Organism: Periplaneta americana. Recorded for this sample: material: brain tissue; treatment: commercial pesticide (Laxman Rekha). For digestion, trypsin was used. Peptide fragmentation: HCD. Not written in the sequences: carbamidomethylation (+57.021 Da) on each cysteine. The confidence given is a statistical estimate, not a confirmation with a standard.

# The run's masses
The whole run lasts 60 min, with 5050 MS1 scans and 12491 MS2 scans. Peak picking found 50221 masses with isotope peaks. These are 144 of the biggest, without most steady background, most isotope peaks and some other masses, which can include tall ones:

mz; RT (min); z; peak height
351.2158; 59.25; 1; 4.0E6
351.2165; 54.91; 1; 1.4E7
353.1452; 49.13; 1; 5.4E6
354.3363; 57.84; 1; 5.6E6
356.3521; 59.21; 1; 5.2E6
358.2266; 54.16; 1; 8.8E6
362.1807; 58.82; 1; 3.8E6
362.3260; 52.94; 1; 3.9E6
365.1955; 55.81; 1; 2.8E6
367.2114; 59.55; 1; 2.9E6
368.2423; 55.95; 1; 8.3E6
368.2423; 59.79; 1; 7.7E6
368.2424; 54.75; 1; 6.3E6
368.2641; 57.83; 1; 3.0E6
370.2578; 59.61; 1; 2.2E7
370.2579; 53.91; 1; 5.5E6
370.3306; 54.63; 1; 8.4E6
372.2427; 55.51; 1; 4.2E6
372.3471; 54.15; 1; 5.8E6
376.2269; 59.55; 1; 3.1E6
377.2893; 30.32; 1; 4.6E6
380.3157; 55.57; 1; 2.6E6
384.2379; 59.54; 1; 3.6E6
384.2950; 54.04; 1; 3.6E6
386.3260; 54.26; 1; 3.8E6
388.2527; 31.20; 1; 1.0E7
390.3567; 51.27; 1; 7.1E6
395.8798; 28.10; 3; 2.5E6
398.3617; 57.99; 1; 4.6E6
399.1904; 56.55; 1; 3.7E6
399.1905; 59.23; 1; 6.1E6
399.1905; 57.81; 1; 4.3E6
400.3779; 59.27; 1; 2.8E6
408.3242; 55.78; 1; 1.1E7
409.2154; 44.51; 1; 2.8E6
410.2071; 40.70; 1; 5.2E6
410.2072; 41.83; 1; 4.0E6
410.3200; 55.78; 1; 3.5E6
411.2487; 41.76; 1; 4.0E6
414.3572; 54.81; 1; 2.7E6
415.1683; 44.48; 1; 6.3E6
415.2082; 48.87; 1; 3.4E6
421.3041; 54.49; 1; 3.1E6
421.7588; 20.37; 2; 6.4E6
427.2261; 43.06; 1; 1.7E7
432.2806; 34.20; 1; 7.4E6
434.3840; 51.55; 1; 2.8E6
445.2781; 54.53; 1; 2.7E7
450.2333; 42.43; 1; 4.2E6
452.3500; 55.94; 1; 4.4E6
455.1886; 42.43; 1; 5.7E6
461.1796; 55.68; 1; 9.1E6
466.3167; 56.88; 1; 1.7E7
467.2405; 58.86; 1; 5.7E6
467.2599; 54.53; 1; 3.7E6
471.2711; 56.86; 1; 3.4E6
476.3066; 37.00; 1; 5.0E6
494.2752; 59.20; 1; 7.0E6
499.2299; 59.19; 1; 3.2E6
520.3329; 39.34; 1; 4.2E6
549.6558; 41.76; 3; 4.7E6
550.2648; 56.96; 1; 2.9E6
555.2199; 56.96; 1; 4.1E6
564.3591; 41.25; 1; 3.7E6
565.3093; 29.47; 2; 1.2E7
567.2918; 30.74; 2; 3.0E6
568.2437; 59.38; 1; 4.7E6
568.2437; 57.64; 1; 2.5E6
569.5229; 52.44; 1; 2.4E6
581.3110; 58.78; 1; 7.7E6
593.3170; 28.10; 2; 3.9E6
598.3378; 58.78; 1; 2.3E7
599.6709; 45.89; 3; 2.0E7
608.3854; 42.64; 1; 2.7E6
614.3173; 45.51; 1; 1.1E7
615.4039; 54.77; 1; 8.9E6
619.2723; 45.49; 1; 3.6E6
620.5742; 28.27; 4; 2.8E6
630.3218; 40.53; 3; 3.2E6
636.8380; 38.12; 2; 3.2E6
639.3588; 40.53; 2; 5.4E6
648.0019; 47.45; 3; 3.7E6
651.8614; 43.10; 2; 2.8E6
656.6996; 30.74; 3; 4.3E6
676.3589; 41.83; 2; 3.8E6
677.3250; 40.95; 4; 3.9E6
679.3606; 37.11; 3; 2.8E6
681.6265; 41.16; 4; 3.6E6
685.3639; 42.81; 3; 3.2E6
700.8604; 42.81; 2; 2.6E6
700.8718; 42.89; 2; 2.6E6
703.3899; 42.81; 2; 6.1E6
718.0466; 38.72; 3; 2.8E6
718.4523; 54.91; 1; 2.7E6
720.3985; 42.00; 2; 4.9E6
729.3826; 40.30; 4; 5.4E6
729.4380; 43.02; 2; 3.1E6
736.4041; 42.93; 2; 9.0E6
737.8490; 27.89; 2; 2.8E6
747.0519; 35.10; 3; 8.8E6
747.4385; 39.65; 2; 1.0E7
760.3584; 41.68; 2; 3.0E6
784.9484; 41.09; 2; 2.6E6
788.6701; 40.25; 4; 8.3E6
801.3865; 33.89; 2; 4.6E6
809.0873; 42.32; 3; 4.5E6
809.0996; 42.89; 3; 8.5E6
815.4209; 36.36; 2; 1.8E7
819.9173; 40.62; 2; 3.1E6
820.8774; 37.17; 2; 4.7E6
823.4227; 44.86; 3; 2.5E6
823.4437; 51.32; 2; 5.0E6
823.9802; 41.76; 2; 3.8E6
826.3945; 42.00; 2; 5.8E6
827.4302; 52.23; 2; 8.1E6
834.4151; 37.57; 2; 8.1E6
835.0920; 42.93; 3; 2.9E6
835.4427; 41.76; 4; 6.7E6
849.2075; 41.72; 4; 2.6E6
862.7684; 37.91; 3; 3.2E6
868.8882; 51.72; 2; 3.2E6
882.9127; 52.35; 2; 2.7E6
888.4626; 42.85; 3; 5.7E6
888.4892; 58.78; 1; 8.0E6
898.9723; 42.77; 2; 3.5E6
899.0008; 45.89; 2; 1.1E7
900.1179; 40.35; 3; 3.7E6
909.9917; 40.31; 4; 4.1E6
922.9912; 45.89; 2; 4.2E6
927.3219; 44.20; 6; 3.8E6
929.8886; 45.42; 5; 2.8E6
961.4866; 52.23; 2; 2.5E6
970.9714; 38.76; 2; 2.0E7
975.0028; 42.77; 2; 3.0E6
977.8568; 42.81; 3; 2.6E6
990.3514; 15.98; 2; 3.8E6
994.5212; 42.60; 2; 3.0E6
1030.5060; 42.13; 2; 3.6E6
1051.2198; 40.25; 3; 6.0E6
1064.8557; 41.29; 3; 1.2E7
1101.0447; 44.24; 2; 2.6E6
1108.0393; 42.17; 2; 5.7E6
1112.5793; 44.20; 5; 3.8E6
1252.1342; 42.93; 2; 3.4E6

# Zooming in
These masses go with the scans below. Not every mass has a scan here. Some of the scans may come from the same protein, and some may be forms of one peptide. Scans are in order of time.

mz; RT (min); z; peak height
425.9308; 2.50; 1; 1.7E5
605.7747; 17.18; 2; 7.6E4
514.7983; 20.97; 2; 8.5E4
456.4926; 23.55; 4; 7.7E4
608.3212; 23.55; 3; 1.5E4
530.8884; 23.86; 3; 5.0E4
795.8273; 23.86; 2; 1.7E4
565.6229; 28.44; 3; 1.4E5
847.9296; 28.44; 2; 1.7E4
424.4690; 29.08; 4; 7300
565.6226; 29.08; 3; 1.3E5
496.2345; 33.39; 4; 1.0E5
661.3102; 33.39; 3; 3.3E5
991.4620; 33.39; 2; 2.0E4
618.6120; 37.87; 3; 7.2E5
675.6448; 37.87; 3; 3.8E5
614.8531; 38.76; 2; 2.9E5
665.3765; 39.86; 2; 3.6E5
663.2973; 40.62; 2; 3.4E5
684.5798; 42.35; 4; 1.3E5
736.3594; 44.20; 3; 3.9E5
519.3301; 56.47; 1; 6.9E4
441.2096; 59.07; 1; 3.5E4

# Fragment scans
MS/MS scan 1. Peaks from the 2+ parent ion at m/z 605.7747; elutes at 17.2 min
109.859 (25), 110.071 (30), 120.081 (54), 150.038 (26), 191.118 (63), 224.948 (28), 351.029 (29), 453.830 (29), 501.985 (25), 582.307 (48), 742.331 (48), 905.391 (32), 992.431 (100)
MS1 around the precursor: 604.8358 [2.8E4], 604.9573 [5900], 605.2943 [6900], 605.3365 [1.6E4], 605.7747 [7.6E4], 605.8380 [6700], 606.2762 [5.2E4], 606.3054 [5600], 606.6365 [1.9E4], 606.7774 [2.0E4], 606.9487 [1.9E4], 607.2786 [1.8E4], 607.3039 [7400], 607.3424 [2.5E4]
Call: AFSYCGVGHGR
Conf.: strong
Ions assigned: 110.07 immonium H, 120.08 immonium F, 191.12 a2, 582.31 y6, 742.33 y7, 905.39 y8, 992.43 y9

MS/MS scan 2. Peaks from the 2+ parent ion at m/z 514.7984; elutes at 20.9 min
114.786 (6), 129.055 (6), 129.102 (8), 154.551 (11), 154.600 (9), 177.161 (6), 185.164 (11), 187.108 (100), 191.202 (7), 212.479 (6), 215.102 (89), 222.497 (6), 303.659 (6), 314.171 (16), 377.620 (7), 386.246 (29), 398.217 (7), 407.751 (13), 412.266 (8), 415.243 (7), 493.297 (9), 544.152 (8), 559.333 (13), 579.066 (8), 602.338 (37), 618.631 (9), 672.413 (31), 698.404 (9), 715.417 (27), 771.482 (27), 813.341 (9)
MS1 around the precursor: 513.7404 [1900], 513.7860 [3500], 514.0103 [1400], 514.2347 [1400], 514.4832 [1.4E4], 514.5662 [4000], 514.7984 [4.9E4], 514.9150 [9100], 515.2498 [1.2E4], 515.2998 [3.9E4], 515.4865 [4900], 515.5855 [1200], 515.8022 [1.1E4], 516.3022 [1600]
Call: none found

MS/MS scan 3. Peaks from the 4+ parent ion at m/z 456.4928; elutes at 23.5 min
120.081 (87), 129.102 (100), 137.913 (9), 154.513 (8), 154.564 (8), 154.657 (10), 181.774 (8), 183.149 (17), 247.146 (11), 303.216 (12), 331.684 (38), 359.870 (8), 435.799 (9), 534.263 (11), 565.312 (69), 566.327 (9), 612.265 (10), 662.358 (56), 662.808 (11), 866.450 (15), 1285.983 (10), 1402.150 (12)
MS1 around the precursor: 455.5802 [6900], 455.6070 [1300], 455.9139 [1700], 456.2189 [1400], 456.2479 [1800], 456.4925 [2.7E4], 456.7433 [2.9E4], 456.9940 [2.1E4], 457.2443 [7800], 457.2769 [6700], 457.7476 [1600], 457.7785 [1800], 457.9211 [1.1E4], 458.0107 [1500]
Call: KYPDDKPLGFPFDRK
Conf.: strong
Ions assigned: 120.08 immonium F, 129.10 y1-18, 303.22 y2, 331.68 y5^2+, 565.31 y4, 662.36 y5, 866.45 y7

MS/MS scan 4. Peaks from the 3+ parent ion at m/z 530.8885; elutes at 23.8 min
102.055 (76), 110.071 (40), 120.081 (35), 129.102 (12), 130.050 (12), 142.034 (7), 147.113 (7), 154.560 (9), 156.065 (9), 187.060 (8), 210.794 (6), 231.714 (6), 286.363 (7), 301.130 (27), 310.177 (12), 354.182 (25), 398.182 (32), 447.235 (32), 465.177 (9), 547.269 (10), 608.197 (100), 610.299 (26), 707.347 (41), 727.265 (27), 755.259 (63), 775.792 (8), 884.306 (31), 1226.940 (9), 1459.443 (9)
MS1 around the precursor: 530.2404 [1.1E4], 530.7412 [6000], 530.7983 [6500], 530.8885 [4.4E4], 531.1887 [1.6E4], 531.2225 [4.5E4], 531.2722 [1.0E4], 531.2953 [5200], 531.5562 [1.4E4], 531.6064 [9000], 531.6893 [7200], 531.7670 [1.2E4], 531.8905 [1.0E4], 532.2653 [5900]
Call: (-17.03)-QDEHDFEPYHYK
Conf.: very strong
Ions assigned: 102.06 immonium E, 110.07 immonium H, 120.08 immonium F, 129.10 y1-18, 147.11 y1, 301.13 internal-YH, 310.18 y2, 354.18 y5^2+, 398.18 internal-PYH, 447.24 y3, 608.20 b5, 610.30 y4, 707.35 y5, 727.27 a6, 755.26 b6, 884.31 b7

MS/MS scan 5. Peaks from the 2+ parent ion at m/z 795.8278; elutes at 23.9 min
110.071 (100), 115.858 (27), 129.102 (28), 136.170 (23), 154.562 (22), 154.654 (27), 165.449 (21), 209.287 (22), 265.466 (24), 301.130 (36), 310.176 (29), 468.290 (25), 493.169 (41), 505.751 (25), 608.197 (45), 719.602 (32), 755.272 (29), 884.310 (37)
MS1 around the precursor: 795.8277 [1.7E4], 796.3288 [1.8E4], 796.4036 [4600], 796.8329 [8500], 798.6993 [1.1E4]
The same neutral mass as scan 4, at another charge and at about the same time. Recurring here: that scan's b5, b6, b7 and y2.
Call: (-17.03)-QDEHDFEPYHYK
Conf.: strong
Ions assigned: 110.07 immonium H, 129.10 y1-18, 301.13 internal-YH, 310.18 y2, 493.17 b4, 608.20 b5, 755.27 b6, 884.31 b7

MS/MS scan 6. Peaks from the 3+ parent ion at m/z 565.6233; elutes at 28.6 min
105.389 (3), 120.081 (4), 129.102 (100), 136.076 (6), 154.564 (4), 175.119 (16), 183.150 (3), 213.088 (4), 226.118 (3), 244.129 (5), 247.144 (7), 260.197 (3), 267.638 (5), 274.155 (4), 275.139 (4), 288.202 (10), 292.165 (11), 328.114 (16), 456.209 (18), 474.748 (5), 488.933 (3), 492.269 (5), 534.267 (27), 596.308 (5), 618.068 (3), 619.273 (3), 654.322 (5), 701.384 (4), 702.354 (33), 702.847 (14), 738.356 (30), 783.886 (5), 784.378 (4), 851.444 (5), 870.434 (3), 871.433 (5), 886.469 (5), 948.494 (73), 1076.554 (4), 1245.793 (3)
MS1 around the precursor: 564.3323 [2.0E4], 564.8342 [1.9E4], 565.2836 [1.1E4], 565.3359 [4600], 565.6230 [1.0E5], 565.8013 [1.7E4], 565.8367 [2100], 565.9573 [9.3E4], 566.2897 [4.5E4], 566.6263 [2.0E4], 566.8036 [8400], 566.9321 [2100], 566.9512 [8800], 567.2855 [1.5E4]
Compared with scan 3, this peptide measures about 128.09 Da lighter. Shifted by that mass, divided by the ion's charge: that scan's y2 to 175.12 (y1 here), y5 to 534.27 (y4 here), y5^2+ to 267.64 (y4^2+ here), y7 to 738.36 (y6 here).
Call: KYPDDKPLGFPFDR
Conf.: very strong
Ions assigned: 120.08 immonium F, 136.08 immonium Y, 175.12 y1, 213.09 internal-PD, 244.13 internal-DK, 267.64 y4^2+, 274.16 b2-18, 275.14 b2-17, 292.17 b2, 328.11 internal-PDD, 456.21 internal-PDDK, 474.75 y8^2+, 534.27 y4, 596.31 y10^2+, 619.27 b5, 702.35 y12^2+, 738.36 y6, 783.89 y13^2+, 851.44 y7, 948.49 y8

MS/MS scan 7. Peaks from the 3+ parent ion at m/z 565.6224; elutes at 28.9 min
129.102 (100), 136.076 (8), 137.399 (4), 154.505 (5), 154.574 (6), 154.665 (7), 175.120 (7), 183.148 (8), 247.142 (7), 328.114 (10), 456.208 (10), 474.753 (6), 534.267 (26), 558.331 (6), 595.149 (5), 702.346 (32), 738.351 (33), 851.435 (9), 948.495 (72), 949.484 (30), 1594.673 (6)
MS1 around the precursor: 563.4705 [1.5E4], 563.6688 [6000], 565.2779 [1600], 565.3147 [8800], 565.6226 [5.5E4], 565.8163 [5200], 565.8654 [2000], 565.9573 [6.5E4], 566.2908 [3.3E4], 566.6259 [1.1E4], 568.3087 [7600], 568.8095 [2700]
Same precursor as scan 6 and at about the same time. Recurring here: that scan's y1, y4, y6, y7, y8, y8^2+ and y12^2+.
Call: KYPDDKPLGFPFDR
Conf.: strong
Ions assigned: 136.08 immonium Y, 175.12 y1, 328.11 internal-PDD, 456.21 internal-PDDK, 474.75 y8^2+, 534.27 y4, 702.35 y12^2+, 738.35 y6, 851.44 y7, 948.50 y8

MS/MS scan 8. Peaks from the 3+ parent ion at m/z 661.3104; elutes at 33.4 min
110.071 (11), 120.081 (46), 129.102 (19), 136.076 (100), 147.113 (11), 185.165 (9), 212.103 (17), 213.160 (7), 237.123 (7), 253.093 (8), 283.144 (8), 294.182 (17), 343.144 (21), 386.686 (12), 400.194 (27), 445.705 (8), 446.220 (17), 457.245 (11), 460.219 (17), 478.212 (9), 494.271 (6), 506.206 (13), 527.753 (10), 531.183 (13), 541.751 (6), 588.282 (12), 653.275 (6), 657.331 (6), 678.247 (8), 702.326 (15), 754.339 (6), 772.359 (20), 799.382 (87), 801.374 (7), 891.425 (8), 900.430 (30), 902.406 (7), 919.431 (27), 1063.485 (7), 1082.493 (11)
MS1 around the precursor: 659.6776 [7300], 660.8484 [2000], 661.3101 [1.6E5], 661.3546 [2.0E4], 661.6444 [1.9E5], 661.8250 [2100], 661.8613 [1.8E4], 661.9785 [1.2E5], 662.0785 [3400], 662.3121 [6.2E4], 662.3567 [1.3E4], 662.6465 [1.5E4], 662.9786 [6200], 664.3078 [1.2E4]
Call: KIHDYDFYTPNMYFK
Conf.: very strong
Ions assigned: 110.07 immonium H, 120.08 immonium F, 129.10 y1-18, 136.08 immonium Y, 147.11 y1, 212.10 internal-PN, 253.09 internal-HD, 294.18 y2, 343.14 internal-PNM, 386.69 b6^2+, 400.19 y6^2+, 457.25 y3, 460.22 b7^2+, 494.27 b4, 506.21 internal-PNMY, 531.18 internal-HDYD, 541.75 b8^2+, 588.28 y4, 653.28 internal-PNMYF, 657.33 b5, 702.33 y5, 772.36 b6, 799.38 y6, 900.43 y7, 902.41 b7-17, 919.43 b7, 1063.49 y8, 1082.49 b8

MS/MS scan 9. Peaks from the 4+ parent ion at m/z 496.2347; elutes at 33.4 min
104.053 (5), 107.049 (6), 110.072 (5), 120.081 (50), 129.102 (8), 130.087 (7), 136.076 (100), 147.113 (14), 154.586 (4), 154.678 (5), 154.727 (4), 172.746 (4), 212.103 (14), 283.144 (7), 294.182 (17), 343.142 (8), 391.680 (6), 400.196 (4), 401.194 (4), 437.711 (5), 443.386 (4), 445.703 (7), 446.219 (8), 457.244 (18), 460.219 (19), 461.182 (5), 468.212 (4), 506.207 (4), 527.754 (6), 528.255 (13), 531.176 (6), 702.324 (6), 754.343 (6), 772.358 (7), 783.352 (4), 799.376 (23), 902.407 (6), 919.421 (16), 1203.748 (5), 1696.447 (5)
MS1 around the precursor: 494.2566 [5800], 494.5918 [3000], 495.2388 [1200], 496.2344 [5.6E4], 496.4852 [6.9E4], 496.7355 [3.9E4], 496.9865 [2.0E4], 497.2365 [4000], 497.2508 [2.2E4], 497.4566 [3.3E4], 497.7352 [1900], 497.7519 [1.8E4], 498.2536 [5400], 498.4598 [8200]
The same neutral mass as scan 8, at another charge and at about the same time. Shared peaks include scan 8's b7, b7^2+, y1, y2, y3, y5, y6 and y6^2+.
Call: KIHDYDFYTPNMYFK
Conf.: very strong
Ions assigned: 104.05 immonium M, 110.07 immonium H, 120.08 immonium F, 129.10 y1-18, 130.09 y1-17, 136.08 immonium Y, 147.11 y1, 212.10 internal-PN, 294.18 y2, 343.14 internal-PNM, 391.68 y6-17^2+, 400.20 y6^2+, 457.24 y3, 460.22 b7^2+, 506.21 internal-PNMY, 702.32 y5, 754.34 b6-18, 772.36 b6, 799.38 y6, 902.41 b7-17, 919.42 b7

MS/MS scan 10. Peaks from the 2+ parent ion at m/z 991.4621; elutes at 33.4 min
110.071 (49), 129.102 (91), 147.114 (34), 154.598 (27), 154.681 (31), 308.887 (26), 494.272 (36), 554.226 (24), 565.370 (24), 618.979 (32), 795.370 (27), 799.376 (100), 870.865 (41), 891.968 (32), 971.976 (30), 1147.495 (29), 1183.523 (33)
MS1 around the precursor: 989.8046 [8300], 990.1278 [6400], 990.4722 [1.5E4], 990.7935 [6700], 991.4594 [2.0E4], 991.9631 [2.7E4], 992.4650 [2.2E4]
The same neutral mass as scan 8, in a different charge state and at about the same time. The peaks in common include that scan's b4, y1 and y6.
Call: KIHDYDFYTPNMYFK
Conf.: strong
Ions assigned: 110.07 immonium H, 129.10 y1-18, 147.11 y1, 494.27 b4, 799.38 y6, 870.87 y13^2+, 1183.52 b9

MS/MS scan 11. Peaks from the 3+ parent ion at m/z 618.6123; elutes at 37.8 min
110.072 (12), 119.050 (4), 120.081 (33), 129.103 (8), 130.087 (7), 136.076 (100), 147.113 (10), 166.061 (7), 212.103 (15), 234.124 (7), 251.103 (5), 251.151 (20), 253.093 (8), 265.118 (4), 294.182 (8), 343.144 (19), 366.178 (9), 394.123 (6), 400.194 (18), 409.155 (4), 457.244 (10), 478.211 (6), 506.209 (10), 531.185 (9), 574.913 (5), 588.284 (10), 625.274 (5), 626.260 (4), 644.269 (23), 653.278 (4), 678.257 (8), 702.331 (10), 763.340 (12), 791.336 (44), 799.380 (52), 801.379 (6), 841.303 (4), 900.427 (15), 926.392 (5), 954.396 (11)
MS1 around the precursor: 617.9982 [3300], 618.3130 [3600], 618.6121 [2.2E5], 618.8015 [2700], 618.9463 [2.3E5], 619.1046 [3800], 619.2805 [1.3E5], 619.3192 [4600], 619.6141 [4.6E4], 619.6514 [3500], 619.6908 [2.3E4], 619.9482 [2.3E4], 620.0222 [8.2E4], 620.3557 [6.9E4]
Compared with scan 8, this peptide measures about 128.09 Da lighter. The peaks in common include that scan's y1, y2, y3, y4, y5, y6, y6^2+ and y7. Shifted by that mass: that scan's b4 to 366.18 (b3 here), b6 to 644.27 (b5 here), b7 to 791.34 (b6 here), b8 to 954.40 (b7 here).
Call: IHDYDFYTPNMYFK
Conf.: very strong
Ions assigned: 110.07 immonium H, 120.08 immonium F, 129.10 y1-18, 130.09 y1-17, 136.08 immonium Y, 147.11 y1, 212.10 internal-PN, 251.15 b2, 253.09 internal-HD, 265.12 internal-YT, 294.18 y2, 343.14 internal-PNM, 366.18 b3, 394.12 internal-DYD, 400.19 y6^2+, 409.16 internal-NMY, 457.24 y3, 506.21 internal-PNMY, 531.19 internal-HDYD, 588.28 y4, 626.26 b5-18, 644.27 b5, 653.28 internal-PNMYF, 702.33 y5, 763.34 a6, 791.34 b6, 799.38 y6, 900.43 y7, 954.40 b7

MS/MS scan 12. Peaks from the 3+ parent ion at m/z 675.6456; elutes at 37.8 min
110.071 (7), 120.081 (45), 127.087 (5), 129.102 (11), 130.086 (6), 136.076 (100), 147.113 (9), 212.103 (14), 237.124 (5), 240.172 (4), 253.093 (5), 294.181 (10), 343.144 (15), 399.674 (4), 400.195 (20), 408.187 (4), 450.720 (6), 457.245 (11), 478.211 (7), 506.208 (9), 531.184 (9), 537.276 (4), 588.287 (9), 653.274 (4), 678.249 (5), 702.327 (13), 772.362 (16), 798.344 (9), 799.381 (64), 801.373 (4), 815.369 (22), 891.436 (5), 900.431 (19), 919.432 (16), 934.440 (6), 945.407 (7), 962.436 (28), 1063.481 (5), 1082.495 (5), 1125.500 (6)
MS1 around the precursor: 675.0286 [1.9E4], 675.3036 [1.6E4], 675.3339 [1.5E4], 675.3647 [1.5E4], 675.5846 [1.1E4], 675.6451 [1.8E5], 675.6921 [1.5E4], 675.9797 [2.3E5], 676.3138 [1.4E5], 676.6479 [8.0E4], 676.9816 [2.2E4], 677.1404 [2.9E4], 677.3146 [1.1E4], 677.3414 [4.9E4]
Relative to scan 9, the neutral mass is about 43.01 Da heavier. The peaks in common include scan 9's y1, y2, y3, y5, y6 and y6^2+. Shifted by that mass: that scan's b6 to 815.37, b7 to 962.44.
Call: K(+43.01)IHDYDFYTPNMYFK
Conf.: strong
Ions assigned: 110.07 immonium H, 120.08 immonium F, 129.10 y1-18, 130.09 y1-17, 136.08 immonium Y, 147.11 y1, 212.10 internal-PN, 253.09 internal-HD, 294.18 y2, 343.14 internal-PNM, 399.67 b6-17^2+, 400.20 y6^2+, 408.19 b6^2+, 450.72 y7^2+, 457.25 y3, 506.21 internal-PNMY, 531.18 internal-HDYD, 537.28 b4, 588.29 y4, 653.27 internal-PNMYF, 702.33 y5, 798.34 b6-17, 799.38 y6, 815.37 b6, 900.43 y7, 934.44 a7, 945.41 b7-17, 962.44 b7, 1125.50 b8

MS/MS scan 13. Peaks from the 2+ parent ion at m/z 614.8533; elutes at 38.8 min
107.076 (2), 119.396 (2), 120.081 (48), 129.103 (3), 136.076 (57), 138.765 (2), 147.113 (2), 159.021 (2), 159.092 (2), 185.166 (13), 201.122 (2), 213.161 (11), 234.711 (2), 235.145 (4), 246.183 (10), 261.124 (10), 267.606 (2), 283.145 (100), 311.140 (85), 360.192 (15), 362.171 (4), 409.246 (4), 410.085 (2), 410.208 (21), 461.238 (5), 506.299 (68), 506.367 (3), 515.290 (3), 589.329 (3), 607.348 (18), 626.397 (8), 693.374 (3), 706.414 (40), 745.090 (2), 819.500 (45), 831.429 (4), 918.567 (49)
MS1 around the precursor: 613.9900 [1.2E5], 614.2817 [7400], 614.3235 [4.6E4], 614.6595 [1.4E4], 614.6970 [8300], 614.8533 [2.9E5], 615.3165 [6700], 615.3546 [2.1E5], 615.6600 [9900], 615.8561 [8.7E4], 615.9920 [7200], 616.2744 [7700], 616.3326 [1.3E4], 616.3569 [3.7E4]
Call: FYVIVTPYVK
Conf.: very strong
Ions assigned: 120.08 immonium F, 129.10 y1-18, 136.08 immonium Y, 147.11 y1, 185.17 internal-VI-28, 201.12 internal-VT, 213.16 internal-VI, 246.18 y2, 261.12 internal-PY, 283.15 a2, 311.14 b2, 360.19 internal-PYV, 362.17 internal-TPY, 409.25 y3, 410.21 b3, 461.24 internal-VTPY, 506.30 y4, 607.35 y5, 706.41 y6, 819.50 y7, 918.57 y8

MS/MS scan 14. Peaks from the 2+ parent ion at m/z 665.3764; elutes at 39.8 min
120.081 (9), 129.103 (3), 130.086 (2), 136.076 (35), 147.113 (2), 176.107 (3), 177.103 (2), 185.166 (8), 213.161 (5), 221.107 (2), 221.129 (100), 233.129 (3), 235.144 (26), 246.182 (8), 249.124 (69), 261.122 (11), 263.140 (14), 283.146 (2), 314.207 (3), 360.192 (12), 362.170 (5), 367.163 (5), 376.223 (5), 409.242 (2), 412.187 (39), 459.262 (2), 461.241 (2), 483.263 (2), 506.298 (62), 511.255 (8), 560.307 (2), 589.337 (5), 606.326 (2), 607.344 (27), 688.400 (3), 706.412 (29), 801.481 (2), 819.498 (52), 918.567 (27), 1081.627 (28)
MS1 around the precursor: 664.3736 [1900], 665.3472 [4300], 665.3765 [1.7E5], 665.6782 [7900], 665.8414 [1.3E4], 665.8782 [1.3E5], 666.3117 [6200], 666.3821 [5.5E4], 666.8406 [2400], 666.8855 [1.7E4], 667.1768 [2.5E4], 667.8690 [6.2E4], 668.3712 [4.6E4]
Compared with scan 13, this peptide measures about 101.05 Da heavier. The peaks in common include scan 13's y1, y2, y3, y4, y5, y6, y7 and y8. Moved by the same mass: that scan's b2 to 412.19 (b3 here), b3 to 511.26 (b4 here).
Call: TFYVIVTPYVK
Conf.: very strong
Ions assigned: 120.08 immonium F, 129.10 y1-18, 130.09 y1-17, 136.08 immonium Y, 147.11 y1, 185.17 internal-VI-28, 213.16 internal-VI, 221.13 a2, 233.13 internal-PY-28, 235.14 internal-YV-28, 246.18 y2, 249.12 b2, 261.12 internal-PY, 263.14 internal-YV, 314.21 internal-IVT, 360.19 internal-PYV, 362.17 internal-TPY, 376.22 internal-YVI, 409.24 y3, 412.19 b3, 461.24 internal-VTPY, 483.26 a4, 506.30 y4, 511.26 b4, 589.34 y5-18, 606.33 b5-18, 607.34 y5, 688.40 y6-18, 706.41 y6, 801.48 y7-18, 819.50 y7, 918.57 y8, 1081.63 y9

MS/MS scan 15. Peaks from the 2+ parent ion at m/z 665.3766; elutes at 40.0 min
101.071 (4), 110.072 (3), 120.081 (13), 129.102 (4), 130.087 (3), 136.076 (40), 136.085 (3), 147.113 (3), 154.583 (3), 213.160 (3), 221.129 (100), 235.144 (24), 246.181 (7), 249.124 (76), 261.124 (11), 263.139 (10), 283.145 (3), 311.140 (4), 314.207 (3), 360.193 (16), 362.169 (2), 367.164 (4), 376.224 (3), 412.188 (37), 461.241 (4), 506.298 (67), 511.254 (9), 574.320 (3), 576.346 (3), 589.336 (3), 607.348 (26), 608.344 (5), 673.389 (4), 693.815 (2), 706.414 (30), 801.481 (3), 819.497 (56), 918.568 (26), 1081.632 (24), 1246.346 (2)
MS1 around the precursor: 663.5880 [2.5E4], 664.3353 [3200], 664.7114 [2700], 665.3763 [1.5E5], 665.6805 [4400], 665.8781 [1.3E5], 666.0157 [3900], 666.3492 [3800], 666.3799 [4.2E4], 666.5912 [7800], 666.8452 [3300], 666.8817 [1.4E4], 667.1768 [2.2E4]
Same precursor as scan 14 and at about the same time. Recurring here: that scan's y1, y2, y4, y5, y6, y7, y8 and y9.
Call: TFYVIVTPYVK
Conf.: very strong
Ions assigned: 120.08 immonium F, 129.10 y1-18, 130.09 y1-17, 136.08 immonium Y, 147.11 y1, 213.16 internal-VI, 221.13 a2, 235.14 internal-YV-28, 246.18 y2, 249.12 b2, 261.12 internal-PY, 263.14 internal-YV, 283.15 internal-FY-28, 311.14 internal-FY, 314.21 internal-IVT, 360.19 internal-PYV, 362.17 internal-TPY, 376.22 internal-YVI, 412.19 b3, 461.24 internal-VTPY, 506.30 y4, 511.25 b4, 589.34 y5-18, 607.35 y5, 706.41 y6, 801.48 y7-18, 819.50 y7, 918.57 y8, 1081.63 y9

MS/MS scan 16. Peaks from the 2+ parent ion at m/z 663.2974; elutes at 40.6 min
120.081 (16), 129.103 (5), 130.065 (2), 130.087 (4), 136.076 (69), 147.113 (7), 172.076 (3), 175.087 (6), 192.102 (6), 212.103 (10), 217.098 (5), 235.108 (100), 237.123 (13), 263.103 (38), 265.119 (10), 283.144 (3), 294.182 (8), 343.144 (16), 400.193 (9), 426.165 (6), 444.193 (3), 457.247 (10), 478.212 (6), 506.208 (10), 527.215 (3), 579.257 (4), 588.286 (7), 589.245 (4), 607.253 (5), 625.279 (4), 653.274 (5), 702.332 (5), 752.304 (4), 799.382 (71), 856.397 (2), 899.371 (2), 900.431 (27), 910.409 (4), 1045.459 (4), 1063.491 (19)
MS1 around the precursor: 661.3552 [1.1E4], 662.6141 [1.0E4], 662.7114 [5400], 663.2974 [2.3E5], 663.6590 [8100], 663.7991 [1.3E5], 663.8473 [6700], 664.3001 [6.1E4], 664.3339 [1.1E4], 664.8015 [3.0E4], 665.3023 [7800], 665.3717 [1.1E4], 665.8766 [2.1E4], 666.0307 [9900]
Against scan 11, the neutral mass is about 528.23 Da lighter. Shared peaks include that scan's y1, y2, y3, y4, y5, y6, y6^2+ and y7. Shifted by that mass: scan 11's b6 to 263.10 (b2 here), b7 to 426.17 (b3 here).
Call: DFYTPNMYFK
Conf.: very strong
Ions assigned: 120.08 immonium F, 129.10 y1-18, 130.09 y1-17, 136.08 immonium Y, 147.11 y1, 212.10 internal-PN, 235.11 a2, 237.12 internal-YT-28, 263.10 b2, 265.12 internal-YT, 294.18 y2, 343.14 internal-PNM, 400.19 y6^2+, 426.17 b3, 444.19 internal-TPNM, 457.25 y3, 506.21 internal-PNMY, 527.22 b4, 588.29 y4, 653.27 internal-PNMYF, 702.33 y5, 799.38 y6, 900.43 y7, 1063.49 y8

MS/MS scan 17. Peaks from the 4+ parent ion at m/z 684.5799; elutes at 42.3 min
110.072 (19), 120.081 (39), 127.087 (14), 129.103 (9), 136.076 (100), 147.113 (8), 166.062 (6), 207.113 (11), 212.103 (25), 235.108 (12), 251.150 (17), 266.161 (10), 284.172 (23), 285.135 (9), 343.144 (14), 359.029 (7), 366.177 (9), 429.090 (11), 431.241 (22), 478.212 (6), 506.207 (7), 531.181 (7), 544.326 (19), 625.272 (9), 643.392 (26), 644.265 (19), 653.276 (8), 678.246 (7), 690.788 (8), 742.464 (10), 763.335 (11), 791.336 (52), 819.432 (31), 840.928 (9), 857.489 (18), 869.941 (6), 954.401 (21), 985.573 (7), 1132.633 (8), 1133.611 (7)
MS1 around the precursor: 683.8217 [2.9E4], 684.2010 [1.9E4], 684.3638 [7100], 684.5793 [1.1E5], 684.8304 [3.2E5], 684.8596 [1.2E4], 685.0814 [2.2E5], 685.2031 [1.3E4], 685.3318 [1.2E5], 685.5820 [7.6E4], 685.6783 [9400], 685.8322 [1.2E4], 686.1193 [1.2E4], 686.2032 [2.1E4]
Call: no reliable match

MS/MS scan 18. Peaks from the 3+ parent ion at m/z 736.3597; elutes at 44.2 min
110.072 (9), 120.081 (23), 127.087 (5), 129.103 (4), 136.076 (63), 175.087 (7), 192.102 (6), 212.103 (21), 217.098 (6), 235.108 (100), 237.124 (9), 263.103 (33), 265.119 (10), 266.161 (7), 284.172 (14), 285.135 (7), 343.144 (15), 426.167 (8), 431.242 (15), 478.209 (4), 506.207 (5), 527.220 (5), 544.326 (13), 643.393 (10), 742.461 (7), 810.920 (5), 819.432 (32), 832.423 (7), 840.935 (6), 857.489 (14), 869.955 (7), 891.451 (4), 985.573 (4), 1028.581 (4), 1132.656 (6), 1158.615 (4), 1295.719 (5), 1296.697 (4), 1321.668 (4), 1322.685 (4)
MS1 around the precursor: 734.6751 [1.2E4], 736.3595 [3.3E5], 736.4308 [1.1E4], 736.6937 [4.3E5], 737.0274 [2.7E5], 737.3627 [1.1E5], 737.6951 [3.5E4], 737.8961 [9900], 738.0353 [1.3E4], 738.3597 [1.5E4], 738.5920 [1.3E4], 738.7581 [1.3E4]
Call: no confident match

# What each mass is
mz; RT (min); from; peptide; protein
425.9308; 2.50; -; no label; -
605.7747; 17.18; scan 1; AFSYCGVGHGR; Uncharacterized protein (A0ABQ8SW38)
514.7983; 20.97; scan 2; no label; -
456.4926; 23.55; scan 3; KYPDDKPLGFPFDRK; Uncharacterized protein (A0ABQ8SW38)
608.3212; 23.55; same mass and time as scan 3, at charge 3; KYPDDKPLGFPFDRK; Uncharacterized protein (A0ABQ8SW38)
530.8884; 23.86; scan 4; (-17.03)-QDEHDFEPYHYK; Uncharacterized protein (A0ABQ8SW38)
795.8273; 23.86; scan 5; (-17.03)-QDEHDFEPYHYK; Uncharacterized protein (A0ABQ8SW38)
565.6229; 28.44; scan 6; KYPDDKPLGFPFDR; Uncharacterized protein (A0ABQ8SW38)
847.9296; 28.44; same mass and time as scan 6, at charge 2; KYPDDKPLGFPFDR; Uncharacterized protein (A0ABQ8SW38)
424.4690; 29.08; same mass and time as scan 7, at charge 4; KYPDDKPLGFPFDR; Uncharacterized protein (A0ABQ8SW38)
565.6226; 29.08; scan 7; KYPDDKPLGFPFDR; Uncharacterized protein (A0ABQ8SW38)
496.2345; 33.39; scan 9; KIHDYDFYTPNMYFK; Uncharacterized protein (A0ABQ8SW38)
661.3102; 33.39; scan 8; KIHDYDFYTPNMYFK; Uncharacterized protein (A0ABQ8SW38)
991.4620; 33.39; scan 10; KIHDYDFYTPNMYFK; Uncharacterized protein (A0ABQ8SW38)
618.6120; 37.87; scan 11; IHDYDFYTPNMYFK; Uncharacterized protein (A0ABQ8SW38)
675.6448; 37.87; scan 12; K(+43.01)IHDYDFYTPNMYFK; Uncharacterized protein (A0ABQ8SW38)
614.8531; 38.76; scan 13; FYVIVTPYVK; Uncharacterized protein (A0ABQ8SW38)
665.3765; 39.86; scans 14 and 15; TFYVIVTPYVK; Uncharacterized protein (A0ABQ8SW38)
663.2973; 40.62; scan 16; DFYTPNMYFK; Uncharacterized protein (A0ABQ8SW38)
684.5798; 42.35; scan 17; no label; -
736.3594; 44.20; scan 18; no label; -
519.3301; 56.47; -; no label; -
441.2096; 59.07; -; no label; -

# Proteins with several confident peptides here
- Scans 1, 3, 4, 5, 6, 7, 8, 9, 10, 11, 12, 13, 14, 15 and 16: 9 peptides of Uncharacterized protein (ANN_14359, A0ABQ8SW38). These scans cover residues 585-647 of its 664 residues.